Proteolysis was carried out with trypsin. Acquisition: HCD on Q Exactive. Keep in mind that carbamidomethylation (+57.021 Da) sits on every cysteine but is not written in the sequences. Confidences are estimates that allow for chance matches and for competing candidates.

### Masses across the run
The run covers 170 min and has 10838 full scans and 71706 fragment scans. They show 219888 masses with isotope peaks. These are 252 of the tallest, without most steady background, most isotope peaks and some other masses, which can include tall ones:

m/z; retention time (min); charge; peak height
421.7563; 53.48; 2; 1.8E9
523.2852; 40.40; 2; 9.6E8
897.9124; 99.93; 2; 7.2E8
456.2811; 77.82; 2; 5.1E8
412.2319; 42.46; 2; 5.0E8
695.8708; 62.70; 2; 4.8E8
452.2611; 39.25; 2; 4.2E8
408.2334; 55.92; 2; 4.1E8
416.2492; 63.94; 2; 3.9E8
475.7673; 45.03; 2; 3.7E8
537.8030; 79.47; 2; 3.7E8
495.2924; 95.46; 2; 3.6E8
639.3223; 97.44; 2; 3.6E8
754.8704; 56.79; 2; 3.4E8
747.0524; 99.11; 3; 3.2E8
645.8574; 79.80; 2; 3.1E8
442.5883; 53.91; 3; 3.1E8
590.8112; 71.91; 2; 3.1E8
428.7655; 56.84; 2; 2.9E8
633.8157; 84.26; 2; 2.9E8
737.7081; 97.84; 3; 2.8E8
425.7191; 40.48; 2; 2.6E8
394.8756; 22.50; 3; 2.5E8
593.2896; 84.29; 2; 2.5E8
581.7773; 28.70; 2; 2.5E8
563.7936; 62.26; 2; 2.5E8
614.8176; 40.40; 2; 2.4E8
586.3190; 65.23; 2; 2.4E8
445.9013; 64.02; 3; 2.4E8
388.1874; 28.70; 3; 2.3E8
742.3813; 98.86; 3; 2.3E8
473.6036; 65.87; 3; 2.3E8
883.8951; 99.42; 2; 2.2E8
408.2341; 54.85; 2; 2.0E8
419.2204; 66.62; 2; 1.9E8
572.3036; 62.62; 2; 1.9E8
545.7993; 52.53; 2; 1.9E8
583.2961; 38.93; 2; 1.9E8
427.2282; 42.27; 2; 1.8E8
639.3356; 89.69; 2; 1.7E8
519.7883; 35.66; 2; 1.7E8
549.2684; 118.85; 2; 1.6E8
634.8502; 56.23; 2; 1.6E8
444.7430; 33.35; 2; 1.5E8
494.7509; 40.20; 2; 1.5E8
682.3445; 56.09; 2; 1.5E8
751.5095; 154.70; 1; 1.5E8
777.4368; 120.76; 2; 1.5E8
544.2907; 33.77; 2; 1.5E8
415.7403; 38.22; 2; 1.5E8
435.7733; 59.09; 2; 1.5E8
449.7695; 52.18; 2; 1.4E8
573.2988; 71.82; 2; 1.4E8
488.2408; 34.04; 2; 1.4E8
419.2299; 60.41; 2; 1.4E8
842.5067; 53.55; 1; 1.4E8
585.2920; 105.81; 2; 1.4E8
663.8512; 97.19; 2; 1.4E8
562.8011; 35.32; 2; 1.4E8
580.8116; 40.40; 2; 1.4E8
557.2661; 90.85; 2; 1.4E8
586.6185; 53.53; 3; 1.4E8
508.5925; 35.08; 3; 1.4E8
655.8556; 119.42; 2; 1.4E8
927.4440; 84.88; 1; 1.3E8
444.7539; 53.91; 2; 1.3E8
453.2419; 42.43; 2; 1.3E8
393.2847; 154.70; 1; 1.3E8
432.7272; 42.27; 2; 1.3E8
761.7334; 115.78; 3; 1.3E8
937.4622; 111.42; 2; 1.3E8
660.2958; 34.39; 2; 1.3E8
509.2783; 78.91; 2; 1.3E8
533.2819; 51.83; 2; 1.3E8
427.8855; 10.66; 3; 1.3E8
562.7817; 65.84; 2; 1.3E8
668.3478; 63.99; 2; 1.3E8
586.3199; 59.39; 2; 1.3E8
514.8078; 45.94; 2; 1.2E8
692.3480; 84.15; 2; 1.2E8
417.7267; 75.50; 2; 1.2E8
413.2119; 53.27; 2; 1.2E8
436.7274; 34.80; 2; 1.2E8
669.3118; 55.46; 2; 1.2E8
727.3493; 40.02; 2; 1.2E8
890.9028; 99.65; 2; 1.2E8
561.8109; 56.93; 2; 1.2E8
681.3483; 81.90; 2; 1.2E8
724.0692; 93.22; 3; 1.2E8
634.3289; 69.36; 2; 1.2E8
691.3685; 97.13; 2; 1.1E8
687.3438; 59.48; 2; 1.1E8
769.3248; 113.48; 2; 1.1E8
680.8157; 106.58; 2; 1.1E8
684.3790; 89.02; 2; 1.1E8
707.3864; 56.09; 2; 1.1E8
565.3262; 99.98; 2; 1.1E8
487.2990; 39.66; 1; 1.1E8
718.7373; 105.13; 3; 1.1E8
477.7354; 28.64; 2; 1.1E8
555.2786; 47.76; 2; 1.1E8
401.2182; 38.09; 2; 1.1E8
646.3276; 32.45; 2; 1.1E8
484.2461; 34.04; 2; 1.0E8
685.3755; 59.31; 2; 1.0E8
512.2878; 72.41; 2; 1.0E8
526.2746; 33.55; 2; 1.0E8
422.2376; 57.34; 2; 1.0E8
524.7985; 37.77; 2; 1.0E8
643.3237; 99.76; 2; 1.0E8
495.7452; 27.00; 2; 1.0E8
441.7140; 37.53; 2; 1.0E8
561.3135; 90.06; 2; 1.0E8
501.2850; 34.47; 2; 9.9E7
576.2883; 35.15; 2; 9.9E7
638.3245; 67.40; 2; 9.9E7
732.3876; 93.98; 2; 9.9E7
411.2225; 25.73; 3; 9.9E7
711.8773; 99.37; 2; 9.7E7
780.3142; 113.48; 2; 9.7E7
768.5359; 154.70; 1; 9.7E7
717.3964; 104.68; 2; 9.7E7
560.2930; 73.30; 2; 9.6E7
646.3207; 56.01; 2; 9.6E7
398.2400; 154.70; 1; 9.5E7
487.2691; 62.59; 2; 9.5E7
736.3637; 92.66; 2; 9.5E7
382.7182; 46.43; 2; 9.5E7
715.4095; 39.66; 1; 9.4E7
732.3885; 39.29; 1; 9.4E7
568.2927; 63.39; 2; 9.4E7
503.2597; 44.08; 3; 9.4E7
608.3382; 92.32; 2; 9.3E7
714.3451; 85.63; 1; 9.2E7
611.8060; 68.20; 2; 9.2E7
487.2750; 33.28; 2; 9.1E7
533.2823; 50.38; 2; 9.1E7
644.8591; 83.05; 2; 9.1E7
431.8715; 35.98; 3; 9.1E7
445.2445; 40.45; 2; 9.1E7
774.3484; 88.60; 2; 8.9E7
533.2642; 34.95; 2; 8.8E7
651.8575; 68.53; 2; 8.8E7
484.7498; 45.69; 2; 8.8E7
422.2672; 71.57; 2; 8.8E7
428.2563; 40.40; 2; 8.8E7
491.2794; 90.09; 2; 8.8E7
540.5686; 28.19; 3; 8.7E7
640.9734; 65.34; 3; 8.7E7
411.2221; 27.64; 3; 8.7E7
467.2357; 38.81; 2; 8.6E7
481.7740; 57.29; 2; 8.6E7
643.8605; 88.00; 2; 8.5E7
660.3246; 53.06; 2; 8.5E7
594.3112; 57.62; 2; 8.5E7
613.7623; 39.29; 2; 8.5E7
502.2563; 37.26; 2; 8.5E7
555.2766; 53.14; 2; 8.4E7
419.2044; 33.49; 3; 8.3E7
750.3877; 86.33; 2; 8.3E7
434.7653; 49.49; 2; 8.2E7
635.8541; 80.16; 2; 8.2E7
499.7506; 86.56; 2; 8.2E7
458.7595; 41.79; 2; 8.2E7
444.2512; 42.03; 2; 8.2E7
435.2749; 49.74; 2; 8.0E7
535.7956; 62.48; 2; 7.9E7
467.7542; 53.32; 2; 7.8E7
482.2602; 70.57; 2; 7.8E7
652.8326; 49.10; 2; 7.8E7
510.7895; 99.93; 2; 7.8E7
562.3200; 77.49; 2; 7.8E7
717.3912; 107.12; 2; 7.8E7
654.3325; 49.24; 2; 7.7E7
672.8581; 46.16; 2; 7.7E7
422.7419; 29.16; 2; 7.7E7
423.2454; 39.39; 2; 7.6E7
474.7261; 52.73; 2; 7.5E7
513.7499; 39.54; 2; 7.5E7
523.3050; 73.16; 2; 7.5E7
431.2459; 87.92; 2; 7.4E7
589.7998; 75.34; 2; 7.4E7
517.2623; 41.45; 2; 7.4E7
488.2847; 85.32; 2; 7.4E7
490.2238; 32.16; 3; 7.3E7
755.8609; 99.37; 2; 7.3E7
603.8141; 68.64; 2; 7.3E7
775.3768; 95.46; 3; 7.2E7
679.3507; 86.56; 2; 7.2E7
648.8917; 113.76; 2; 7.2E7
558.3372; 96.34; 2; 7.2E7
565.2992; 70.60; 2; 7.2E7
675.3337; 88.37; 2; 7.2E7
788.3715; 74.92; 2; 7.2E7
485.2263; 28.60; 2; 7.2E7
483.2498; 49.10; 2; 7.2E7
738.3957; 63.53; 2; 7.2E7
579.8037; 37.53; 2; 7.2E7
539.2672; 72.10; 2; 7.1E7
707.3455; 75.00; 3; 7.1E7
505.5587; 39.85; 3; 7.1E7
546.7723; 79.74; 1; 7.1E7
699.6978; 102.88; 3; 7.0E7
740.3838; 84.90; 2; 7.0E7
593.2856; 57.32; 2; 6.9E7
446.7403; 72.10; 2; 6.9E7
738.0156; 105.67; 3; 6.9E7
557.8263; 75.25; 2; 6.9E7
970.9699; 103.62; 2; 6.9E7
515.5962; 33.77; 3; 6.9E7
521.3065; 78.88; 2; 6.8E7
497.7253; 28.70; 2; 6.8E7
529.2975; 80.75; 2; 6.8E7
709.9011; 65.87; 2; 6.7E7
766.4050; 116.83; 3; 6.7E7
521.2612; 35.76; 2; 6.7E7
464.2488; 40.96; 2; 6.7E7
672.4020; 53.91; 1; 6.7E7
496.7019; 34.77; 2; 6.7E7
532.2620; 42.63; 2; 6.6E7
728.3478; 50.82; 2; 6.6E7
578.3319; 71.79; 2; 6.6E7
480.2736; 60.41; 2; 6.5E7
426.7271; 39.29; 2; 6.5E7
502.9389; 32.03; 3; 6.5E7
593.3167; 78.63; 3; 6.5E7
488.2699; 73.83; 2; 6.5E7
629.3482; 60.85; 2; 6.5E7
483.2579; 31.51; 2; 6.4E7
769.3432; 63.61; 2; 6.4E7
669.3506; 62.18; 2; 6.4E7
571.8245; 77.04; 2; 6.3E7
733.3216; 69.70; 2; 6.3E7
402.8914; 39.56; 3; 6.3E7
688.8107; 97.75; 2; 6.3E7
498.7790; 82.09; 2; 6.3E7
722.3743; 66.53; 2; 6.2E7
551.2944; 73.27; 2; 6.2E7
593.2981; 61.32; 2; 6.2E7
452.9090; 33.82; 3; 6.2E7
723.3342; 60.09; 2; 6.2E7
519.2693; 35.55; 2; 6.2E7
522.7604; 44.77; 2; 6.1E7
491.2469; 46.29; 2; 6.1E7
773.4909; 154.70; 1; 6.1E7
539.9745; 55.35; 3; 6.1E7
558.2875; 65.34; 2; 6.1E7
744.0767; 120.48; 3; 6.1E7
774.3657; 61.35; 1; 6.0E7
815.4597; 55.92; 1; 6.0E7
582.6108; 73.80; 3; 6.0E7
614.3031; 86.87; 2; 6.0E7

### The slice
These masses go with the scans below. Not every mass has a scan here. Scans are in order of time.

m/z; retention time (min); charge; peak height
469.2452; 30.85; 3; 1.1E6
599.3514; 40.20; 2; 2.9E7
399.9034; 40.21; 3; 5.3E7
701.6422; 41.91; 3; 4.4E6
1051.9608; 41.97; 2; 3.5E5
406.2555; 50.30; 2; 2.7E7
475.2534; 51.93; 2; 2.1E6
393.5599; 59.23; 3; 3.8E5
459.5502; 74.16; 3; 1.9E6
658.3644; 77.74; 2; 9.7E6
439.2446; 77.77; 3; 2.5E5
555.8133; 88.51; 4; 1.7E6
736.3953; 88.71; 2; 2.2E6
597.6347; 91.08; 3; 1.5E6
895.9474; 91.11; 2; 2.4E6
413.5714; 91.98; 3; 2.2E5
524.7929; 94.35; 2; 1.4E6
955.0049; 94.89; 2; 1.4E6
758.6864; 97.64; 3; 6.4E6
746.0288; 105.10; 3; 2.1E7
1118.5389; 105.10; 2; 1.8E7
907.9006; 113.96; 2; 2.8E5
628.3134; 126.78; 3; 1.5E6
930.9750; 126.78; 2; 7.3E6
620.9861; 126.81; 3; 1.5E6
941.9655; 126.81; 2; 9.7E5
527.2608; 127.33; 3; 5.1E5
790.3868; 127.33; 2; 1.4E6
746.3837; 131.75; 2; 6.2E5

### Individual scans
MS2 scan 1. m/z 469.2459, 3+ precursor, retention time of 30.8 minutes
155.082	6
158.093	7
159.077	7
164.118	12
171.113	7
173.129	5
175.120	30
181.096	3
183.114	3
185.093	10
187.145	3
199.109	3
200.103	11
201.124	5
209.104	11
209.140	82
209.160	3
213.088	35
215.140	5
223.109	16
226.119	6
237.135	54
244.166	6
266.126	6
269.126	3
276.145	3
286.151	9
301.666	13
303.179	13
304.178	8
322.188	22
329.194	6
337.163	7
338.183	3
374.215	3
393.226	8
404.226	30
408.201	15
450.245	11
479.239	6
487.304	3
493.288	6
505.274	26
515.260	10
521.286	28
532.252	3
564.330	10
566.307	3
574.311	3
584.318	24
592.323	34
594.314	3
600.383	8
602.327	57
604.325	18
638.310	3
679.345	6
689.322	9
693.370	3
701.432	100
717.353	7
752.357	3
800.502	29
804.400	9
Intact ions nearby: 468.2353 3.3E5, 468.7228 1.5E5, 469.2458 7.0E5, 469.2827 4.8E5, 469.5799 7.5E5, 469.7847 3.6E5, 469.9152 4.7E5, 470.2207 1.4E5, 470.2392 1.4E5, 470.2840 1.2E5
Labelled peaks:
y1+ 175.120
y3+ 303.179
y4+ 404.226
y5+ 505.274
y6+ 602.327
y6++ 301.666
y7+ 717.353
b3+ 322.188
b4+ 393.226
b5+ 450.245
b6+ 521.286
b7+ 592.323
b9+ 804.400
y1-NH3+ 158.093
y3-NH3+ 286.151
y6-H2O+ 584.318
b3-H2O+ 304.178
b7-H2O+ 574.311
a6+ 493.288
a7+ 564.330
AGA internal 200.103
HAG internal 266.126
HAGA internal 337.163
Plausible peptides:
1. AIHAGAAPDPTTGAR (high)

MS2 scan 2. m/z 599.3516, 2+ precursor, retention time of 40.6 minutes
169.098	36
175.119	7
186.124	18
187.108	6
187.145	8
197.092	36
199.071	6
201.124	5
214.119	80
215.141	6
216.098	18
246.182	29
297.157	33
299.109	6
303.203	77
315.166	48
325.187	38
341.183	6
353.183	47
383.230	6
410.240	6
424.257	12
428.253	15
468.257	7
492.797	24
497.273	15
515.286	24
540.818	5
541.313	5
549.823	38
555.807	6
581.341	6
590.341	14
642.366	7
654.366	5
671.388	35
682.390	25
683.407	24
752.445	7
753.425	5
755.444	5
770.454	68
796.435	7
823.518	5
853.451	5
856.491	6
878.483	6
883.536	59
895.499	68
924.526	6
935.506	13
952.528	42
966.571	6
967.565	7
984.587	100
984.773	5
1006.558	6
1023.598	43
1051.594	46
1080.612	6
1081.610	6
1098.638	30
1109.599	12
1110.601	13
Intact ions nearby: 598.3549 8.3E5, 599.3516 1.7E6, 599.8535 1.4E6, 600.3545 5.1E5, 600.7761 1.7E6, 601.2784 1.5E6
Labelled peaks:
y2+ 246.182
y3+ 303.203
y5+ 515.286
y6+ 671.388
y7+ 770.454
y8+ 883.536
y9+ 984.587
y9++ 492.797
y10+ 1098.638
y10++ 549.823
b2+ 214.119
b3+ 315.166
b4+ 428.253
b8+ 895.499
b9+ 952.528
b10+ 1051.594
y5-H2O+ 497.273
y6-NH3+ 654.366
y7-H2O+ 752.445
y7-NH3+ 753.425
y9-H2O+ 966.571
y9-NH3+ 967.565
y10-H2O+ 1080.612
y10-NH3+ 1081.610
y10-H2O++ 540.818
y10-NH3++ 541.313
b2-NH3+ 197.092
b3-H2O+ 297.157
b4-H2O+ 410.240
b8-NH3+ 878.483
b9-NH3+ 935.506
b9-NH3++ 468.257
a2+ 186.124
a9+ 924.526
a10+ 1023.598
p-H2O++ 590.341
TL-CO internal 187.145
TL internal 215.141
NT internal 216.098
Plausible peptides:
1. VNTLVRPDGVK (high)

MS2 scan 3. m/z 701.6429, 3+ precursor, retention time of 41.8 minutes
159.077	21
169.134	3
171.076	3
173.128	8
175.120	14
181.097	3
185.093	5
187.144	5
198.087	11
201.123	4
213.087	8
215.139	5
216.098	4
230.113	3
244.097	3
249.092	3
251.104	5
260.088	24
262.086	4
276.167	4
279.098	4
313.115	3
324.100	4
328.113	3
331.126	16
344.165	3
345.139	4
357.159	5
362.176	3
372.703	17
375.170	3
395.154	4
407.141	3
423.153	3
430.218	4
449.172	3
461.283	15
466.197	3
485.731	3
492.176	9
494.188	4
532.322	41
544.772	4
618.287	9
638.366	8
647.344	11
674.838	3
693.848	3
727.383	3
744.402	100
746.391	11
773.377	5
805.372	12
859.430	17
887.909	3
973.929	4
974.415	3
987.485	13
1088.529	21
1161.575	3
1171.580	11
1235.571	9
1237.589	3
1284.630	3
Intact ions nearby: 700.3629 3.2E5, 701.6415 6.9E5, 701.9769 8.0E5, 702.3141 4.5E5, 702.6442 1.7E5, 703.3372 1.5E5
Labelled peaks:
y1+ 175.120
y2+ 276.167
y4+ 461.283
y5+ 532.322
y6+ 647.344
y7+ 744.402
y7++ 372.703
y8+ 859.430
y8++ 430.218
y9+ 987.485
y10+ 1088.529
y10++ 544.772
y11+ 1235.571
y11++ 618.287
y12++ 674.838
y14++ 805.372
b2+ 159.077
b3+ 216.098
b4+ 331.126
b5+ 494.188
y7-NH3+ 727.383
y9-NH3++ 485.731
y11-CH4SO+ 1171.580
y14-CH4SO++ 773.377
b3-H2O+ 198.087
b4-H2O+ 313.115
a5+ 466.197
DP-CO internal 185.093
TI-CO internal 187.144
DP internal 213.087
TI internal 215.139
TQ internal 230.113
M(+15.99)T internal 249.092
DY-CO internal 251.104
SGD internal 260.088
CT internal 262.086
DY internal 279.098
YC internal 324.100
DPD internal 328.113
TIM(+15.99)-H2O internal 344.165
TQD internal 345.139
CTI-H2O internal 357.159
TIM(+15.99) internal 362.176
CTI internal 375.170
SGDY internal 423.153
M(+15.99)TQD internal 492.176
Plausible peptides:
1. ASGDYCTIM(+15.99)TQDPDAGKTR (high)

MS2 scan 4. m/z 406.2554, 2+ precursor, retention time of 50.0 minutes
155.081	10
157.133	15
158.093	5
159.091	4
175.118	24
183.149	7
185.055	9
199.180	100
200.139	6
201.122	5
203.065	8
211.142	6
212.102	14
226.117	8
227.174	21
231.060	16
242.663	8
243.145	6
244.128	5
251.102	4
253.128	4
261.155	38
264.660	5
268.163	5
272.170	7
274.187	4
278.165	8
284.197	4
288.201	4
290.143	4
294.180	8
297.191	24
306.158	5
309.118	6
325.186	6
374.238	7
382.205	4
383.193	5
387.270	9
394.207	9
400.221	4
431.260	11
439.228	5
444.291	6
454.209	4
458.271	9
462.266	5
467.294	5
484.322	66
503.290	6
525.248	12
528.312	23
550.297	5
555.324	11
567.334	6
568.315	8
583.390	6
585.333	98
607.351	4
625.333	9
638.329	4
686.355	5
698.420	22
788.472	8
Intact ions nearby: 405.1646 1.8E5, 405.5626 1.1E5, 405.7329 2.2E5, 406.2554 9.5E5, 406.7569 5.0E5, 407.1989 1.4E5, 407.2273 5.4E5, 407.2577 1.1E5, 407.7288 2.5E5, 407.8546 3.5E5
Labelled peaks:
y2+ 261.155
y3+ 374.238
y4+ 431.260
y5+ 528.312
y5++ 264.660
y6+ 585.333
y7+ 698.420
b2+ 227.174
b3+ 284.197
y2-H2O+ 243.145
y2-NH3+ 244.128
a2+ 199.180
GP internal 155.081
GPG internal 212.102
LGP internal 268.163
LGPG internal 325.186
PGLN internal 382.205
Plausible peptides:
1. LLGPGLNK (low)
2. ILGPGLNK (low)
I/L variants: identical fragment masses.

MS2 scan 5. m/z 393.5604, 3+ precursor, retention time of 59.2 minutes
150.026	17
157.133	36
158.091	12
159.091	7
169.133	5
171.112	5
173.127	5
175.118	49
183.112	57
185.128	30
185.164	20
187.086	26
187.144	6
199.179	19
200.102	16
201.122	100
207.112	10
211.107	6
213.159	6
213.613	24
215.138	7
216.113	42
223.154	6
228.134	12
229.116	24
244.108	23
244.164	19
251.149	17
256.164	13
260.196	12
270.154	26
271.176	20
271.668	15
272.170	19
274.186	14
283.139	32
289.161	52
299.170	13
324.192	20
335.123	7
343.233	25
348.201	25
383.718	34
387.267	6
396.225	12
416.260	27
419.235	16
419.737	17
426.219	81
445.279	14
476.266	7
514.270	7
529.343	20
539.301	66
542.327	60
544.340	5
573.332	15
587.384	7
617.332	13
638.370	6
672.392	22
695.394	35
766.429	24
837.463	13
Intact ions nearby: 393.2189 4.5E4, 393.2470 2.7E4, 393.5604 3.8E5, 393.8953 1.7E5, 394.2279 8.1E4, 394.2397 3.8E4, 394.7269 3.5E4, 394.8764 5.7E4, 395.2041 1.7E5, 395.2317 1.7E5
Labelled peaks:
y1+ 175.118
y2+ 274.186
y4+ 539.301
y4++ 270.154
y6+ 695.394
y6++ 348.201
b6+ 638.370
b7+ 766.429
y1-NH3+ 158.091
imm(W) 159.091
Plausible peptides:
1. VVPWVGQHVR as its M+2 isotope (fairly high)
2. VVPWGVQHVR as its M+2 isotope (very low)
The peaks leave doubt about the order of one residue pair.

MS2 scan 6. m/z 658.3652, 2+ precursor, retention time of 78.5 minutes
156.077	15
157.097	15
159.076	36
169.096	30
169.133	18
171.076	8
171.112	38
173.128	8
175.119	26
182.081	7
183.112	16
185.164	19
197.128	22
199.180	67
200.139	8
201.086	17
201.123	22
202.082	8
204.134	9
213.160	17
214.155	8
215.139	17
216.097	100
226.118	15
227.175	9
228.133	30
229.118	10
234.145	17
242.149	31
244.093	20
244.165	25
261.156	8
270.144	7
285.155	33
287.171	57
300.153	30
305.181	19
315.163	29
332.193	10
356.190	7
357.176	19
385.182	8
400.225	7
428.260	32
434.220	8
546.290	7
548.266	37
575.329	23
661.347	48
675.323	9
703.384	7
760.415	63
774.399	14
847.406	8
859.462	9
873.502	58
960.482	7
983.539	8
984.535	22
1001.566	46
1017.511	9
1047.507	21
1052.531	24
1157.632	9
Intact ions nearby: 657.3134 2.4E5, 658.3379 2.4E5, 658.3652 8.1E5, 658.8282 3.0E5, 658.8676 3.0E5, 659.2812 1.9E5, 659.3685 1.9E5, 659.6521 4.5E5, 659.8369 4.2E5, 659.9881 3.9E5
Labelled peaks:
y2+ 234.145
y3+ 305.181
y4+ 434.220
y5+ 548.266
y6+ 661.347
y7+ 760.415
y8+ 873.502
y9+ 1001.566
y11+ 1157.632
b2+ 159.076
b3+ 216.097
b4+ 315.163
y3-H2O+ 287.171
y9-H2O+ 983.539
y9-NH3+ 984.535
AGV internal 228.133
GVQ internal 285.155
AGVQ internal 356.190
LNE internal 357.176
Plausible peptides:
1. SAGVQIVLNEASK (high)

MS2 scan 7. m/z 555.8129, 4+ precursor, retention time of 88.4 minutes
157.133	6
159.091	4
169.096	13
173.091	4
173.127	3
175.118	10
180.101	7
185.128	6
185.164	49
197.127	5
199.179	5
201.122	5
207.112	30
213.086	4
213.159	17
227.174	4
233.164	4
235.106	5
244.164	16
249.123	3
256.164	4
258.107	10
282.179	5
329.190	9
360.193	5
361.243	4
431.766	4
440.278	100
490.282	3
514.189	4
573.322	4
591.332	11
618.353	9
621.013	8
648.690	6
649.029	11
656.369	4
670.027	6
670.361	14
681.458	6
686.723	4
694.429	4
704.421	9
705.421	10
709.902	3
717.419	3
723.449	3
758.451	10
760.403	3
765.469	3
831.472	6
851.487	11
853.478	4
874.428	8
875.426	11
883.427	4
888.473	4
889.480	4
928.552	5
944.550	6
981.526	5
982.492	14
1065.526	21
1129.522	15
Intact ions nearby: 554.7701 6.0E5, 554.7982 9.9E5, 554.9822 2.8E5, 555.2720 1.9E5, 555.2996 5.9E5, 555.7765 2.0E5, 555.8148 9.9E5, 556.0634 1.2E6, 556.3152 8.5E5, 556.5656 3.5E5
Labelled peaks:
y1+ 175.118
y3+ 329.190
y8++ 440.278
y13++ 709.902
b2+ 227.174
y6-NH3+ 694.429
y7-NH3+ 765.469
y8-NH3++ 431.766
a2+ 199.179
PAL internal 282.179
Plausible peptides:
1. IIMATN(+0.98)RPDVLDPALLRPGR as its M+1 isotope (low)

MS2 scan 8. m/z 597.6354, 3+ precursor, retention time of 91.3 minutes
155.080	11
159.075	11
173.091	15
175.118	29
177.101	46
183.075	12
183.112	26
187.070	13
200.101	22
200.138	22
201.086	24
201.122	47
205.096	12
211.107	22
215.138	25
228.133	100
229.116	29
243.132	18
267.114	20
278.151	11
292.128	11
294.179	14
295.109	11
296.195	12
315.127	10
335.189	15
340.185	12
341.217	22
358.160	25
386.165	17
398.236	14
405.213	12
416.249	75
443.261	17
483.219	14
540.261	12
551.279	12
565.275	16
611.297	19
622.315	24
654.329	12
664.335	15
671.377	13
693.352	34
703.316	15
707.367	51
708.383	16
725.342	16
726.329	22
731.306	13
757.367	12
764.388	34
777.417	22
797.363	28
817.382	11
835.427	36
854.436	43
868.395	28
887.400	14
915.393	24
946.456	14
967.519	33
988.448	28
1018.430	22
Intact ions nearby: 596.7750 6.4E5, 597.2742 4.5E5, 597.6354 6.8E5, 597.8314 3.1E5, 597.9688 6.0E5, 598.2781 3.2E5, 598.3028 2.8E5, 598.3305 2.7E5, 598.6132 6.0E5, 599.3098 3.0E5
Labelled peaks:
y2+ 294.179
y4+ 551.279
y5+ 622.315
y6+ 693.352
y7+ 764.388
y8+ 835.427
b2+ 243.132
b3+ 358.160
b7+ 757.367
y3-NH3+ 405.213
y9-NH3+ 946.456
b5-H2O+ 540.261
b6-H2O+ 611.297
a2+ 215.138
Plausible peptides:
1. IEDLSAQAQAAAAEQFK (high)

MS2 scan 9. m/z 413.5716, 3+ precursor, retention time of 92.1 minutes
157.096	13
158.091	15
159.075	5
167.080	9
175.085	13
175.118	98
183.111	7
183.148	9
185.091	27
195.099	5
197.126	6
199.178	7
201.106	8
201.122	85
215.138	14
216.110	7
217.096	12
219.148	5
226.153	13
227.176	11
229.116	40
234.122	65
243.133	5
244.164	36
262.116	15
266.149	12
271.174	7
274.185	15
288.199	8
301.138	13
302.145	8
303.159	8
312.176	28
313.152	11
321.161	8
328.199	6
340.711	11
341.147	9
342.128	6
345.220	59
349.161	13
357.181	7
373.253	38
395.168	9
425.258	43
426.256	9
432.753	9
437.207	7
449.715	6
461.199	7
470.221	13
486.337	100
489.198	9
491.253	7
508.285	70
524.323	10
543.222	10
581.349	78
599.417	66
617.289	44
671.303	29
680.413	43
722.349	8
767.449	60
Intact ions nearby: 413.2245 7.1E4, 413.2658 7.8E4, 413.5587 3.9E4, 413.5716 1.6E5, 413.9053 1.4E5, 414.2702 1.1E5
Labelled peaks:
y1+ 175.118
y2+ 312.176
y3+ 425.258
y4+ 524.323
y5+ 581.349
y6+ 680.413
y6++ 340.711
y7+ 767.449
y8++ 432.753
b2+ 262.116
y1-NH3+ 158.091
a2+ 234.122
Plausible peptides:
1. NFLPSVGVLHR (high)

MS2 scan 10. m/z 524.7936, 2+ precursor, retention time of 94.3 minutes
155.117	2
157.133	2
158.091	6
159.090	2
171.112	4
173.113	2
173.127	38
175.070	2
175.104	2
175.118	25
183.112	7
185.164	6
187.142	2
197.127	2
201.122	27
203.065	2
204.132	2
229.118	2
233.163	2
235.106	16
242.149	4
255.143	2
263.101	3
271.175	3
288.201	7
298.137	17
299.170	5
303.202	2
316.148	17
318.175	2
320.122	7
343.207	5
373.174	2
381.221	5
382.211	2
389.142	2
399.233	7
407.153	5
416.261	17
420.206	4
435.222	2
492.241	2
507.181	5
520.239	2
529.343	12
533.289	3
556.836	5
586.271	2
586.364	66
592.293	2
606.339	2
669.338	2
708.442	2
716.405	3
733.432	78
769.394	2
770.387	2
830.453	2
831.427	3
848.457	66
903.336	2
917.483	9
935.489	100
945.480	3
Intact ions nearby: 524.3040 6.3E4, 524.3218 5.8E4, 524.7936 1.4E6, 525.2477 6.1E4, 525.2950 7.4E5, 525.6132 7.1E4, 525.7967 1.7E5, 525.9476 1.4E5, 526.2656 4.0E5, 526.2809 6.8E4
Labelled peaks:
y1+ 175.118
y2+ 288.201
y3+ 416.261
y4+ 529.343
y5+ 586.364
y6+ 733.432
y7+ 848.457
y8+ 935.489
b2+ 201.122
b3+ 316.148
b5+ 520.239
y1-NH3+ 158.091
y2-NH3+ 271.175
y3-NH3+ 399.233
y6-NH3+ 716.405
y7-H2O+ 830.453
y7-NH3+ 831.427
y8-H2O+ 917.483
b2-H2O+ 183.112
b3-H2O+ 298.137
a2+ 173.127
a5+ 492.241
GI internal 171.112
SD-CO internal 175.070
SD internal 203.065
DF-CO internal 235.106
IQ internal 242.149
DF internal 263.101
GIQ internal 299.170
DFG internal 320.122
SDFG internal 407.153
Plausible peptides:
1. LSDFGIQLR (high)

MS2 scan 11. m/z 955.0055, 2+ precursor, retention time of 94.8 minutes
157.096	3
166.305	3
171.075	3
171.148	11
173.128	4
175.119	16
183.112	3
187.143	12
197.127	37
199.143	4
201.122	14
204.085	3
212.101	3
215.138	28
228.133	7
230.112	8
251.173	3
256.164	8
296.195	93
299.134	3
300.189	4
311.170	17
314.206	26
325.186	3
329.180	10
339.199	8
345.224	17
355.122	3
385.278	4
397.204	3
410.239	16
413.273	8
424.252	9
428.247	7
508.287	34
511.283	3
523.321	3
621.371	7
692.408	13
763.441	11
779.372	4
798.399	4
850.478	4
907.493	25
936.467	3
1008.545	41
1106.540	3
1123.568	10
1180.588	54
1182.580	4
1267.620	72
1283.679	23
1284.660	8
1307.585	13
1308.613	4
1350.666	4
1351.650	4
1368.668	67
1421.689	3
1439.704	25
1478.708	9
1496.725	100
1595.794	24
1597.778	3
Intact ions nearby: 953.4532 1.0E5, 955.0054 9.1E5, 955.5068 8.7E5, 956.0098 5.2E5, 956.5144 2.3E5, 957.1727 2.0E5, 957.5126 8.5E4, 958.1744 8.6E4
Labelled peaks:
y1+ 175.119
y3+ 345.224
y4+ 508.287
y5+ 621.371
y6+ 692.408
y7+ 763.441
y8+ 850.478
y9+ 907.493
y10+ 1008.545
y11+ 1123.568
y12+ 1180.588
y13+ 1267.620
y14+ 1368.668
y15+ 1439.704
y16+ 1496.725
y17+ 1595.794
y17++ 798.399
b2+ 215.138
b3+ 314.206
b4+ 413.273
y11-NH3+ 1106.540
y14-H2O+ 1350.666
y14-NH3+ 1351.650
y15-H2O+ 1421.689
y16-H2O+ 1478.708
b2-H2O+ 197.127
b3-H2O+ 296.195
b6-H2O+ 523.321
a2+ 187.143
a4+ 385.278
VG internal 157.096
VV-CO internal 171.148
TV-CO internal 173.128
TV-H2O internal 183.112
VV internal 199.143
TV internal 201.122
GAT-H2O internal 212.101
VGA internal 228.133
GAT internal 230.112
VVG internal 256.164
TVV internal 300.189
VGAT internal 329.180
Plausible peptides:
1. ITVVGATSGDTGSAAIYGLR (high)

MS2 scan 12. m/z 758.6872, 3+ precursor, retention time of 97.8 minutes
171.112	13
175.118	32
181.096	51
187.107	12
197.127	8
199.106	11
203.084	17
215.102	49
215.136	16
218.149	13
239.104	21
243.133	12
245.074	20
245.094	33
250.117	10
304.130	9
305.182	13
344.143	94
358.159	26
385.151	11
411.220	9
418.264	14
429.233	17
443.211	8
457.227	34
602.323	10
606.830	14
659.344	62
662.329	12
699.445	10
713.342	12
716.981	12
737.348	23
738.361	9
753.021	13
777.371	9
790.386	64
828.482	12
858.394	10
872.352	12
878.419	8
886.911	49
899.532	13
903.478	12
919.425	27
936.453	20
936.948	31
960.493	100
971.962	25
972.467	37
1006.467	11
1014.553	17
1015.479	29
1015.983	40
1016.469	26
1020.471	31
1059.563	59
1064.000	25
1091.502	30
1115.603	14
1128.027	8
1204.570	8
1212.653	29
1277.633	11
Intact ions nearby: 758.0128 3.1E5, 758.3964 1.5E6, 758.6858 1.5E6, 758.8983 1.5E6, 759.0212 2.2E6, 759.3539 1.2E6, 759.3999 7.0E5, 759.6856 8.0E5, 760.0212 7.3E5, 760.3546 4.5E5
Labelled peaks: no assignments
Plausible peptides: unassigned

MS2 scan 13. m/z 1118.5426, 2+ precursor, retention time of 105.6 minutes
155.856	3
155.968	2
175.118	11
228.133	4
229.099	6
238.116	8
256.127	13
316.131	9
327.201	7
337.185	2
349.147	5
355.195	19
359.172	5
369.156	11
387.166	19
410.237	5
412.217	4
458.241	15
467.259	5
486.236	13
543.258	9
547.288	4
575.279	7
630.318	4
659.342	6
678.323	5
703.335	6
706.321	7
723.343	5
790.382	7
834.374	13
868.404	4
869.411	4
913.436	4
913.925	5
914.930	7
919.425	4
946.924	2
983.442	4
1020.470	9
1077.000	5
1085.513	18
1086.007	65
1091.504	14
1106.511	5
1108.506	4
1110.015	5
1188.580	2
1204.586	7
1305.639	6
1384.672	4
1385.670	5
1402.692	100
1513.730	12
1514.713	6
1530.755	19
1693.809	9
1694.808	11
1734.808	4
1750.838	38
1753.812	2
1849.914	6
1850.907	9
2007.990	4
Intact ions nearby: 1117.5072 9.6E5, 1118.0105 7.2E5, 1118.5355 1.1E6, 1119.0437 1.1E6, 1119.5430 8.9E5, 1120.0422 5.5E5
Labelled peaks:
y1+ 175.118
y6+ 659.342
y7+ 790.382
y8+ 919.425
y9+ 1020.470
y10+ 1091.504
y11+ 1204.586
y12+ 1305.639
y13+ 1402.692
y14+ 1530.755
y15+ 1693.809
y16+ 1750.838
y17+ 1849.914
y19+ 2007.990
b2+ 229.099
b3+ 316.131
b4+ 387.166
b5+ 486.236
b6+ 543.258
b7+ 706.321
b8+ 834.374
y13-H2O+ 1384.672
y13-NH3+ 1385.670
y14-NH3+ 1513.730
b4-H2O+ 369.156
a4+ 359.172
a5+ 458.241
a7+ 678.323
p-NH3++ 1110.015
AVG internal 228.133
PSA-H2O internal 238.116
PSA internal 256.127
GYQ internal 349.147
PSAV internal 355.195
PSAVG internal 412.217
PSAVGY internal 575.279
y15+ isotope 1694.808
y17+ isotope 1850.907
Plausible peptides:
1. MPSAVGYQPTLATEMGGLQER (high)

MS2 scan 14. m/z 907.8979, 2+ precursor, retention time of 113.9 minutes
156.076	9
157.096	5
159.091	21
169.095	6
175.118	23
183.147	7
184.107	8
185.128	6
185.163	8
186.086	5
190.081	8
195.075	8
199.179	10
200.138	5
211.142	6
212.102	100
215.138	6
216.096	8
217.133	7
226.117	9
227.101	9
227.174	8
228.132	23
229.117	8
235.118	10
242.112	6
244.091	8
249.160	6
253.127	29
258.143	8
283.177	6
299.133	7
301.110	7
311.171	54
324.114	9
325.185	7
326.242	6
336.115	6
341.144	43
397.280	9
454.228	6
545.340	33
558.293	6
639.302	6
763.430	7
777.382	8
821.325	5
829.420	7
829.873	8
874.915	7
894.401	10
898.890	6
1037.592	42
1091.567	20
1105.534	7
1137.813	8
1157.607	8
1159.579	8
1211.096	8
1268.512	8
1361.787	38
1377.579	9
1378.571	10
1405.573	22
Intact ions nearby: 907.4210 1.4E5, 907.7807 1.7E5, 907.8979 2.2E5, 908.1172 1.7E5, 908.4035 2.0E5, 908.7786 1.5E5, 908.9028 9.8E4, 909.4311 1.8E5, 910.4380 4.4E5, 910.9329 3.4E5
Labelled peaks: no assignments
Plausible peptides: unidentified

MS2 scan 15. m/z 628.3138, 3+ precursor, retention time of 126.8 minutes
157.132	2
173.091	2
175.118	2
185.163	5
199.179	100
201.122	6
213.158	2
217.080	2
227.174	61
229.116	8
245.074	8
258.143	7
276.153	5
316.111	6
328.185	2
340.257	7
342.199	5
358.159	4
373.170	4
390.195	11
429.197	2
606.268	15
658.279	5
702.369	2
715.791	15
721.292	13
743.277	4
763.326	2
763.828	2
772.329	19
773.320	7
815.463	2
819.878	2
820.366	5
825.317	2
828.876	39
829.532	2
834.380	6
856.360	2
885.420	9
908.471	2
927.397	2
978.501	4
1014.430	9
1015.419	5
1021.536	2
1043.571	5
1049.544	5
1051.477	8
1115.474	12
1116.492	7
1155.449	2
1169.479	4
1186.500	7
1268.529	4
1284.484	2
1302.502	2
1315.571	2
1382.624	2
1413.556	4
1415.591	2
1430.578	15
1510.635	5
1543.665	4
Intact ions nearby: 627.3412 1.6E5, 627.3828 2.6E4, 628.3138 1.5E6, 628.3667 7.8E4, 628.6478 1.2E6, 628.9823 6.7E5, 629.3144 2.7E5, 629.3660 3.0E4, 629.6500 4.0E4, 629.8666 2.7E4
Labelled peaks:
y2+ 276.153
y3+ 390.195
y5+ 606.268
y6+ 743.277
y7+ 856.360
y8+ 927.397
y9+ 1014.430
y10+ 1115.474
y11+ 1186.500
y12++ 658.279
y13+ 1430.578
y13++ 715.791
y14+ 1543.665
y14++ 772.329
y15++ 828.876
y16++ 885.420
b2+ 227.174
b3+ 340.257
y2-H2O+ 258.143
y3-NH3+ 373.170
y11-NH3+ 1169.479
y13-NH3+ 1413.556
y14-H2O++ 763.326
y14-NH3++ 763.828
y15-H2O++ 819.878
y15-NH3++ 820.366
a2+ 199.179
AT internal 173.091
LD-CO internal 201.122
SE internal 217.080
LD internal 229.116
DE internal 245.074
DEA internal 316.111
LLD internal 342.199
LDE internal 358.159
LDEA internal 429.197
Plausible peptides:
1. ILLLDEATSALDSENEK with a sodium ion in place of a proton (+21.982 Da); the site is not settled (fairly high)

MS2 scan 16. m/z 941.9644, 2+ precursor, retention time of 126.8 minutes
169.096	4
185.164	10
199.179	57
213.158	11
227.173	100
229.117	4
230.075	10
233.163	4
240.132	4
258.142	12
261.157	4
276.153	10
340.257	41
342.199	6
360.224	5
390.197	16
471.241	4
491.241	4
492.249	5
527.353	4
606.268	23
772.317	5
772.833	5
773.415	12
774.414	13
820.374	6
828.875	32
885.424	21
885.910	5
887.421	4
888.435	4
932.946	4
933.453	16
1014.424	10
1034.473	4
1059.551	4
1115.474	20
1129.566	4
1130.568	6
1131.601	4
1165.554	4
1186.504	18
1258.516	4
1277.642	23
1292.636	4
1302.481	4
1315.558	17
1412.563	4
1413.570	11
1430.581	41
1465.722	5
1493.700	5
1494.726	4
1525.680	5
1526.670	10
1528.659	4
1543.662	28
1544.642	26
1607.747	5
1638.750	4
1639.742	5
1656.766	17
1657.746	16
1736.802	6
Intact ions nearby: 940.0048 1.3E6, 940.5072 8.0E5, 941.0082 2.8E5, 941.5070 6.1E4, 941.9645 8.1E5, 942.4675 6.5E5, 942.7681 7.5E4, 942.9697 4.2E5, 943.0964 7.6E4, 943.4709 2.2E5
Same neutral mass as scan 15, at another charge and at about the same time. Recurring here: that scan's y5+, y9+, y10+, y11+, y13+, y14+, y15++ and y16++.
Labelled peaks:
y2+ 276.153
y3+ 390.197
y5+ 606.268
y9+ 1014.424
y10+ 1115.474
y11+ 1186.504
y12+ 1315.558
y13+ 1430.581
y14+ 1543.662
y15+ 1656.766
y15++ 828.875
y16++ 885.424
b2+ 227.173
b3+ 340.257
b12+ 1277.642
b14+ 1493.700
b15+ 1607.747
b16+ 1736.802
y2-H2O+ 258.142
y13-H2O+ 1412.563
y13-NH3+ 1413.570
y15-H2O+ 1638.750
y15-NH3+ 1639.742
y15-NH3++ 820.374
a2+ 199.179
a14+ 1465.722
p-H2O++ 932.946
p-NH3++ 933.453
LD internal 229.117
LLD internal 342.199
LLDE internal 471.241
Plausible peptides:
1. ILLLDEATSALDSENEK, carrying a sodium ion in place of a proton (+21.982 Da) at an undetermined site (fairly high)

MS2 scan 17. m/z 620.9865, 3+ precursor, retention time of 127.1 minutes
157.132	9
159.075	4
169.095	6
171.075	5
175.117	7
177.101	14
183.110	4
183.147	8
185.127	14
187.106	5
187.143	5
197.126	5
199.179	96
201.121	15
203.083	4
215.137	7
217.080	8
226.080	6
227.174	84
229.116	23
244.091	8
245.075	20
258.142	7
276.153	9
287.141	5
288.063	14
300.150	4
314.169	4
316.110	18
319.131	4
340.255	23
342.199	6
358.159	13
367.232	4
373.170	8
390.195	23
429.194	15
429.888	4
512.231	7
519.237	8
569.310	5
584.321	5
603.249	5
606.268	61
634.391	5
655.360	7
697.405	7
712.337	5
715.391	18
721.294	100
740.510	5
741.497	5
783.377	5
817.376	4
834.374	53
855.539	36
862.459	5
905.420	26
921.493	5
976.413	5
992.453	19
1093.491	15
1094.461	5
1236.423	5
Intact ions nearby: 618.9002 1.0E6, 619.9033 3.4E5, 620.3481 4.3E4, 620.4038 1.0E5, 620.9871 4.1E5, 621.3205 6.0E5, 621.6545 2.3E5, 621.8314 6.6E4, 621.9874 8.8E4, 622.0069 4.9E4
Compared with scan 16, the neutral mass is about 21.98 Da lighter. Recurring here: scan 16's b2+, b3+, y2+, y3+ and y5+. Moved by the same mass: that scan's y9+ to 992.453, y10+ to 1093.491.
Labelled peaks:
y2+ 276.153
y3+ 390.195
y4+ 519.237
y5+ 606.268
y6+ 721.294
y7+ 834.374
y8+ 905.420
y9+ 992.453
y10+ 1093.491
b2+ 227.174
b3+ 340.255
b6+ 697.405
y2-H2O+ 258.142
y3-NH3+ 373.170
a2+ 199.179
AL-CO internal 157.132
SA internal 159.075
AL internal 185.127
LD-CO internal 201.121
SE internal 217.080
EN-H2O internal 226.080
LD internal 229.116
EN internal 244.091
DE internal 245.075
ALD internal 300.150
DEA internal 316.110
LLD internal 342.199
LDE internal 358.159
LDEA internal 429.194
Plausible peptides:
1. ILLLDEATSALDSENEK (high)

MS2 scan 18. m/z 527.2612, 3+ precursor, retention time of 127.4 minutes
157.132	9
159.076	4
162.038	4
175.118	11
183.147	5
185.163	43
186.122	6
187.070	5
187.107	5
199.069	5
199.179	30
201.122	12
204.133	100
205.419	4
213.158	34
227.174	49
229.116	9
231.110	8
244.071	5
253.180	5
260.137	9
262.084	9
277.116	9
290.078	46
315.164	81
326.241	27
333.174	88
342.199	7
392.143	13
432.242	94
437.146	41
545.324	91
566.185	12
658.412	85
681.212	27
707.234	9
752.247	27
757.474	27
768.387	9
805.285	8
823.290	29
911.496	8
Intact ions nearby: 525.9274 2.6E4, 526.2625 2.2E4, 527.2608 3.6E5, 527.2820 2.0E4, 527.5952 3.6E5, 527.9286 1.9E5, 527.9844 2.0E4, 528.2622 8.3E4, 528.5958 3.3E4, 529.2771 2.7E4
Labelled peaks:
y2+ 204.133
y3+ 333.174
y4+ 432.242
y5+ 545.324
y6+ 658.412
y7+ 757.474
b2+ 290.078
b3+ 437.146
b4+ 566.185
b5+ 681.212
b6+ 752.247
b7+ 823.290
y2-H2O+ 186.122
y2-NH3+ 187.107
y3-H2O+ 315.164
a2+ 262.084
DA-CO internal 159.076
VL-CO internal 185.163
DA internal 187.070
LL-CO internal 199.179
VE-CO internal 201.122
VL internal 213.158
LL internal 227.174
VE internal 229.116
EF internal 277.116
VLL internal 326.241
LVE internal 342.199
FED internal 392.143
Plausible peptides:
1. CEFEDAAVLLVEGK (high)

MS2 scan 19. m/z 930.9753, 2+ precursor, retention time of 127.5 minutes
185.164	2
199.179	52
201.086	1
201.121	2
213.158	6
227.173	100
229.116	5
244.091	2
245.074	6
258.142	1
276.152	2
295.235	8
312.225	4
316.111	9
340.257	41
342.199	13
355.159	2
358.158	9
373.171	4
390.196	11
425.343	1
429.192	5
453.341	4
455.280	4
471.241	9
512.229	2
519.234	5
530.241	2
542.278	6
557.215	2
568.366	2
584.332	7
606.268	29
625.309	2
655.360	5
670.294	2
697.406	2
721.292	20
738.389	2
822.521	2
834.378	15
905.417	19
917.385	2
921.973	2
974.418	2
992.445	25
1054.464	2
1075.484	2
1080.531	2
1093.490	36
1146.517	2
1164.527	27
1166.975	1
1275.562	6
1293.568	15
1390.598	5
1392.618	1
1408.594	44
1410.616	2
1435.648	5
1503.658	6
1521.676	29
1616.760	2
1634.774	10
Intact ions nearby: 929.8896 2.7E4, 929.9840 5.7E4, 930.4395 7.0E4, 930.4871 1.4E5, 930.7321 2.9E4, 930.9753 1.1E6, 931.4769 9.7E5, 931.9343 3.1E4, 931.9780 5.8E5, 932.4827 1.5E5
The same neutral mass as scan 17, at another charge and at about the same time. Recurring here: that scan's y3+, y4+, y5+, y6+, y7+, y8+, y9+ and y10+.
Labelled peaks:
y2+ 276.152
y3+ 390.196
y4+ 519.234
y5+ 606.268
y6+ 721.292
y7+ 834.378
y8+ 905.417
y9+ 992.445
y10+ 1093.490
y11+ 1164.527
y12+ 1293.568
y13+ 1408.594
y14+ 1521.676
y15+ 1634.774
b2+ 227.173
b3+ 340.257
b4+ 453.341
b5+ 568.366
b6+ 697.406
y2-H2O+ 258.142
y3-NH3+ 373.171
y10-H2O+ 1075.484
y11-H2O+ 1146.517
y12-H2O+ 1275.562
y13-H2O+ 1390.598
y14-H2O+ 1503.658
y15-H2O+ 1616.760
a2+ 199.179
a4+ 425.343
EA internal 201.086
LD-CO internal 201.121
LD internal 229.116
EN internal 244.091
DE internal 245.074
DEA internal 316.111
LLD internal 342.199
LDE internal 358.158
LDEA internal 429.192
LLLD internal 455.280
LLDE internal 471.241
Plausible peptides:
1. ILLLDEATSALDSENEK (high)

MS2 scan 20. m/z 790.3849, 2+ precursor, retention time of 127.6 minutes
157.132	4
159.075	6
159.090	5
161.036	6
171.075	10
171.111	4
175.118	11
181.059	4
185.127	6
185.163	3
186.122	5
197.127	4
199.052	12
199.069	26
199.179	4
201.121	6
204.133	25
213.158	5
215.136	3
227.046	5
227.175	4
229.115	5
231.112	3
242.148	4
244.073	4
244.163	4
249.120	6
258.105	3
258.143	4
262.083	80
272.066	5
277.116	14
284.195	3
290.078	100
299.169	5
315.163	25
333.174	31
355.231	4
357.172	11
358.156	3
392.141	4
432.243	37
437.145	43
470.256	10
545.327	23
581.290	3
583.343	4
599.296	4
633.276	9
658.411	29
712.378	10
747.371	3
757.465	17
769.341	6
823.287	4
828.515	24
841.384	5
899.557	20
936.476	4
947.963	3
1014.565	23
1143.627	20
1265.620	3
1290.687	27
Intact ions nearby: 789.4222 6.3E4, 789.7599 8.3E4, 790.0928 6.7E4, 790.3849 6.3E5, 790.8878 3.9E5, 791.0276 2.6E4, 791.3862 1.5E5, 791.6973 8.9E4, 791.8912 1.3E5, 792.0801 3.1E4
The same neutral mass as scan 18, at another charge and at about the same time. Recurring here: scan 18's b3+, b7+, y2+, y3+, y4+, y5+, y6+ and y7+.
Labelled peaks:
y2+ 204.133
y3+ 333.174
y4+ 432.243
y5+ 545.327
y6+ 658.411
y7+ 757.465
y8+ 828.515
y9+ 899.557
y10+ 1014.565
y11+ 1143.627
y12+ 1290.687
b2+ 290.078
b3+ 437.145
b7+ 823.287
y2-H2O+ 186.122
y3-H2O+ 315.163
b2-H2O+ 272.066
a2+ 262.083
AV internal 171.111
VL-CO internal 185.163
LL-CO internal 199.179
VE-CO internal 201.121
VL internal 213.158
LL internal 227.175
VE internal 229.115
AAV internal 242.148
EF-CO internal 249.120
DAA internal 258.105
EF internal 277.116
AVL internal 284.195
AAVL internal 355.231
DAAV internal 357.172
FED internal 392.141
Plausible peptides:
1. CEFEDAAVLLVEGK (high)

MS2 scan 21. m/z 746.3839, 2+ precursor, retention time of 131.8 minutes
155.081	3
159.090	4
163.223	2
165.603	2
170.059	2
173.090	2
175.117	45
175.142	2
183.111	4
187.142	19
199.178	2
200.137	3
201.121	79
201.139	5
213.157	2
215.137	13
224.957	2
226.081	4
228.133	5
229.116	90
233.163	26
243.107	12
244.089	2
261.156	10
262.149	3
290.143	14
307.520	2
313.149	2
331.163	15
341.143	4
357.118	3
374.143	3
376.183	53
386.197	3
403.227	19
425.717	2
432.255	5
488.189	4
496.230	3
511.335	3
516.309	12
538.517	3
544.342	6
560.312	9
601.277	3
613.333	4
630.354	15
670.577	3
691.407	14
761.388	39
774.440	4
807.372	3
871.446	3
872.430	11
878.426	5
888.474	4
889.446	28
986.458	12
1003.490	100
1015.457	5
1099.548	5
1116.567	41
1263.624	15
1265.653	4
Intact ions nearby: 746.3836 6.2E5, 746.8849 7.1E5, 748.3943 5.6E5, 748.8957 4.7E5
Labelled peaks:
y1+ 175.117
y2+ 290.143
y3+ 403.227
y4+ 516.309
y5+ 630.354
y6+ 761.388
y7+ 889.446
y8+ 1003.490
y9+ 1116.567
b2+ 229.116
b3+ 376.183
y3-NH3+ 386.197
y7-NH3+ 872.430
y8-NH3+ 986.458
y9-NH3+ 1099.548
a2+ 201.121
IN-CO internal 200.137
IN internal 228.133
LF-CO internal 233.163
NQ internal 243.107
LF internal 261.156
NQM internal 374.143
NQMN internal 488.189
Plausible peptides:
1. DLFINQMNLLDR (high)

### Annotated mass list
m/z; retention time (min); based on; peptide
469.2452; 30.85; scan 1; AIHAGAAPDPTTGAR
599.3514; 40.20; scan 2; VNTLVRPDGVK
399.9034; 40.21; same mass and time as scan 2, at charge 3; VNTLVRPDGVK
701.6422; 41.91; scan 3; ASGDYCTIM(+15.99)TQDPDAGKTR
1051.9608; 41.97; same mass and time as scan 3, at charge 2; ASGDYCTIM(+15.99)TQDPDAGKTR
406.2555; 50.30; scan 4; LLGPGLNK (I or L uncertain)
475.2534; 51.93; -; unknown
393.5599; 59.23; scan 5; VVPWVGQHVR as its M+2 isotope
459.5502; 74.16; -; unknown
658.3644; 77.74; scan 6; SAGVQIVLNEASK
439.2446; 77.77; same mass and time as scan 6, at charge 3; SAGVQIVLNEASK
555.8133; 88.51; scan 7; IIMATN(+0.98)RPDVLDPALLRPGR as its M+1 isotope (only a guess)
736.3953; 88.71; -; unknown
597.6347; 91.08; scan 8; IEDLSAQAQAAAAEQFK
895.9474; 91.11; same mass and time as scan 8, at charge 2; IEDLSAQAQAAAAEQFK
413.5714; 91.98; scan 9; NFLPSVGVLHR
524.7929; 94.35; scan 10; LSDFGIQLR
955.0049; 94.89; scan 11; ITVVGATSGDTGSAAIYGLR
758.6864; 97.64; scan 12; unknown
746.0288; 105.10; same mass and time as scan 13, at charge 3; MPSAVGYQPTLATEMGGLQER
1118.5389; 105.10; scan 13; MPSAVGYQPTLATEMGGLQER
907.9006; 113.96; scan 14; unknown
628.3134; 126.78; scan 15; ILLLDEATSALDSENEK with a sodium ion in place of a proton (+21.982 Da) (unlocalised)
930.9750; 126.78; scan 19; ILLLDEATSALDSENEK
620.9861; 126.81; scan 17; ILLLDEATSALDSENEK
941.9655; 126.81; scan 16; ILLLDEATSALDSENEK plus a sodium ion in place of a proton (+21.982 Da), site not determined
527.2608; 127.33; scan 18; CEFEDAAVLLVEGK
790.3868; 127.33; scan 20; CEFEDAAVLLVEGK
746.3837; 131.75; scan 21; DLFINQMNLLDR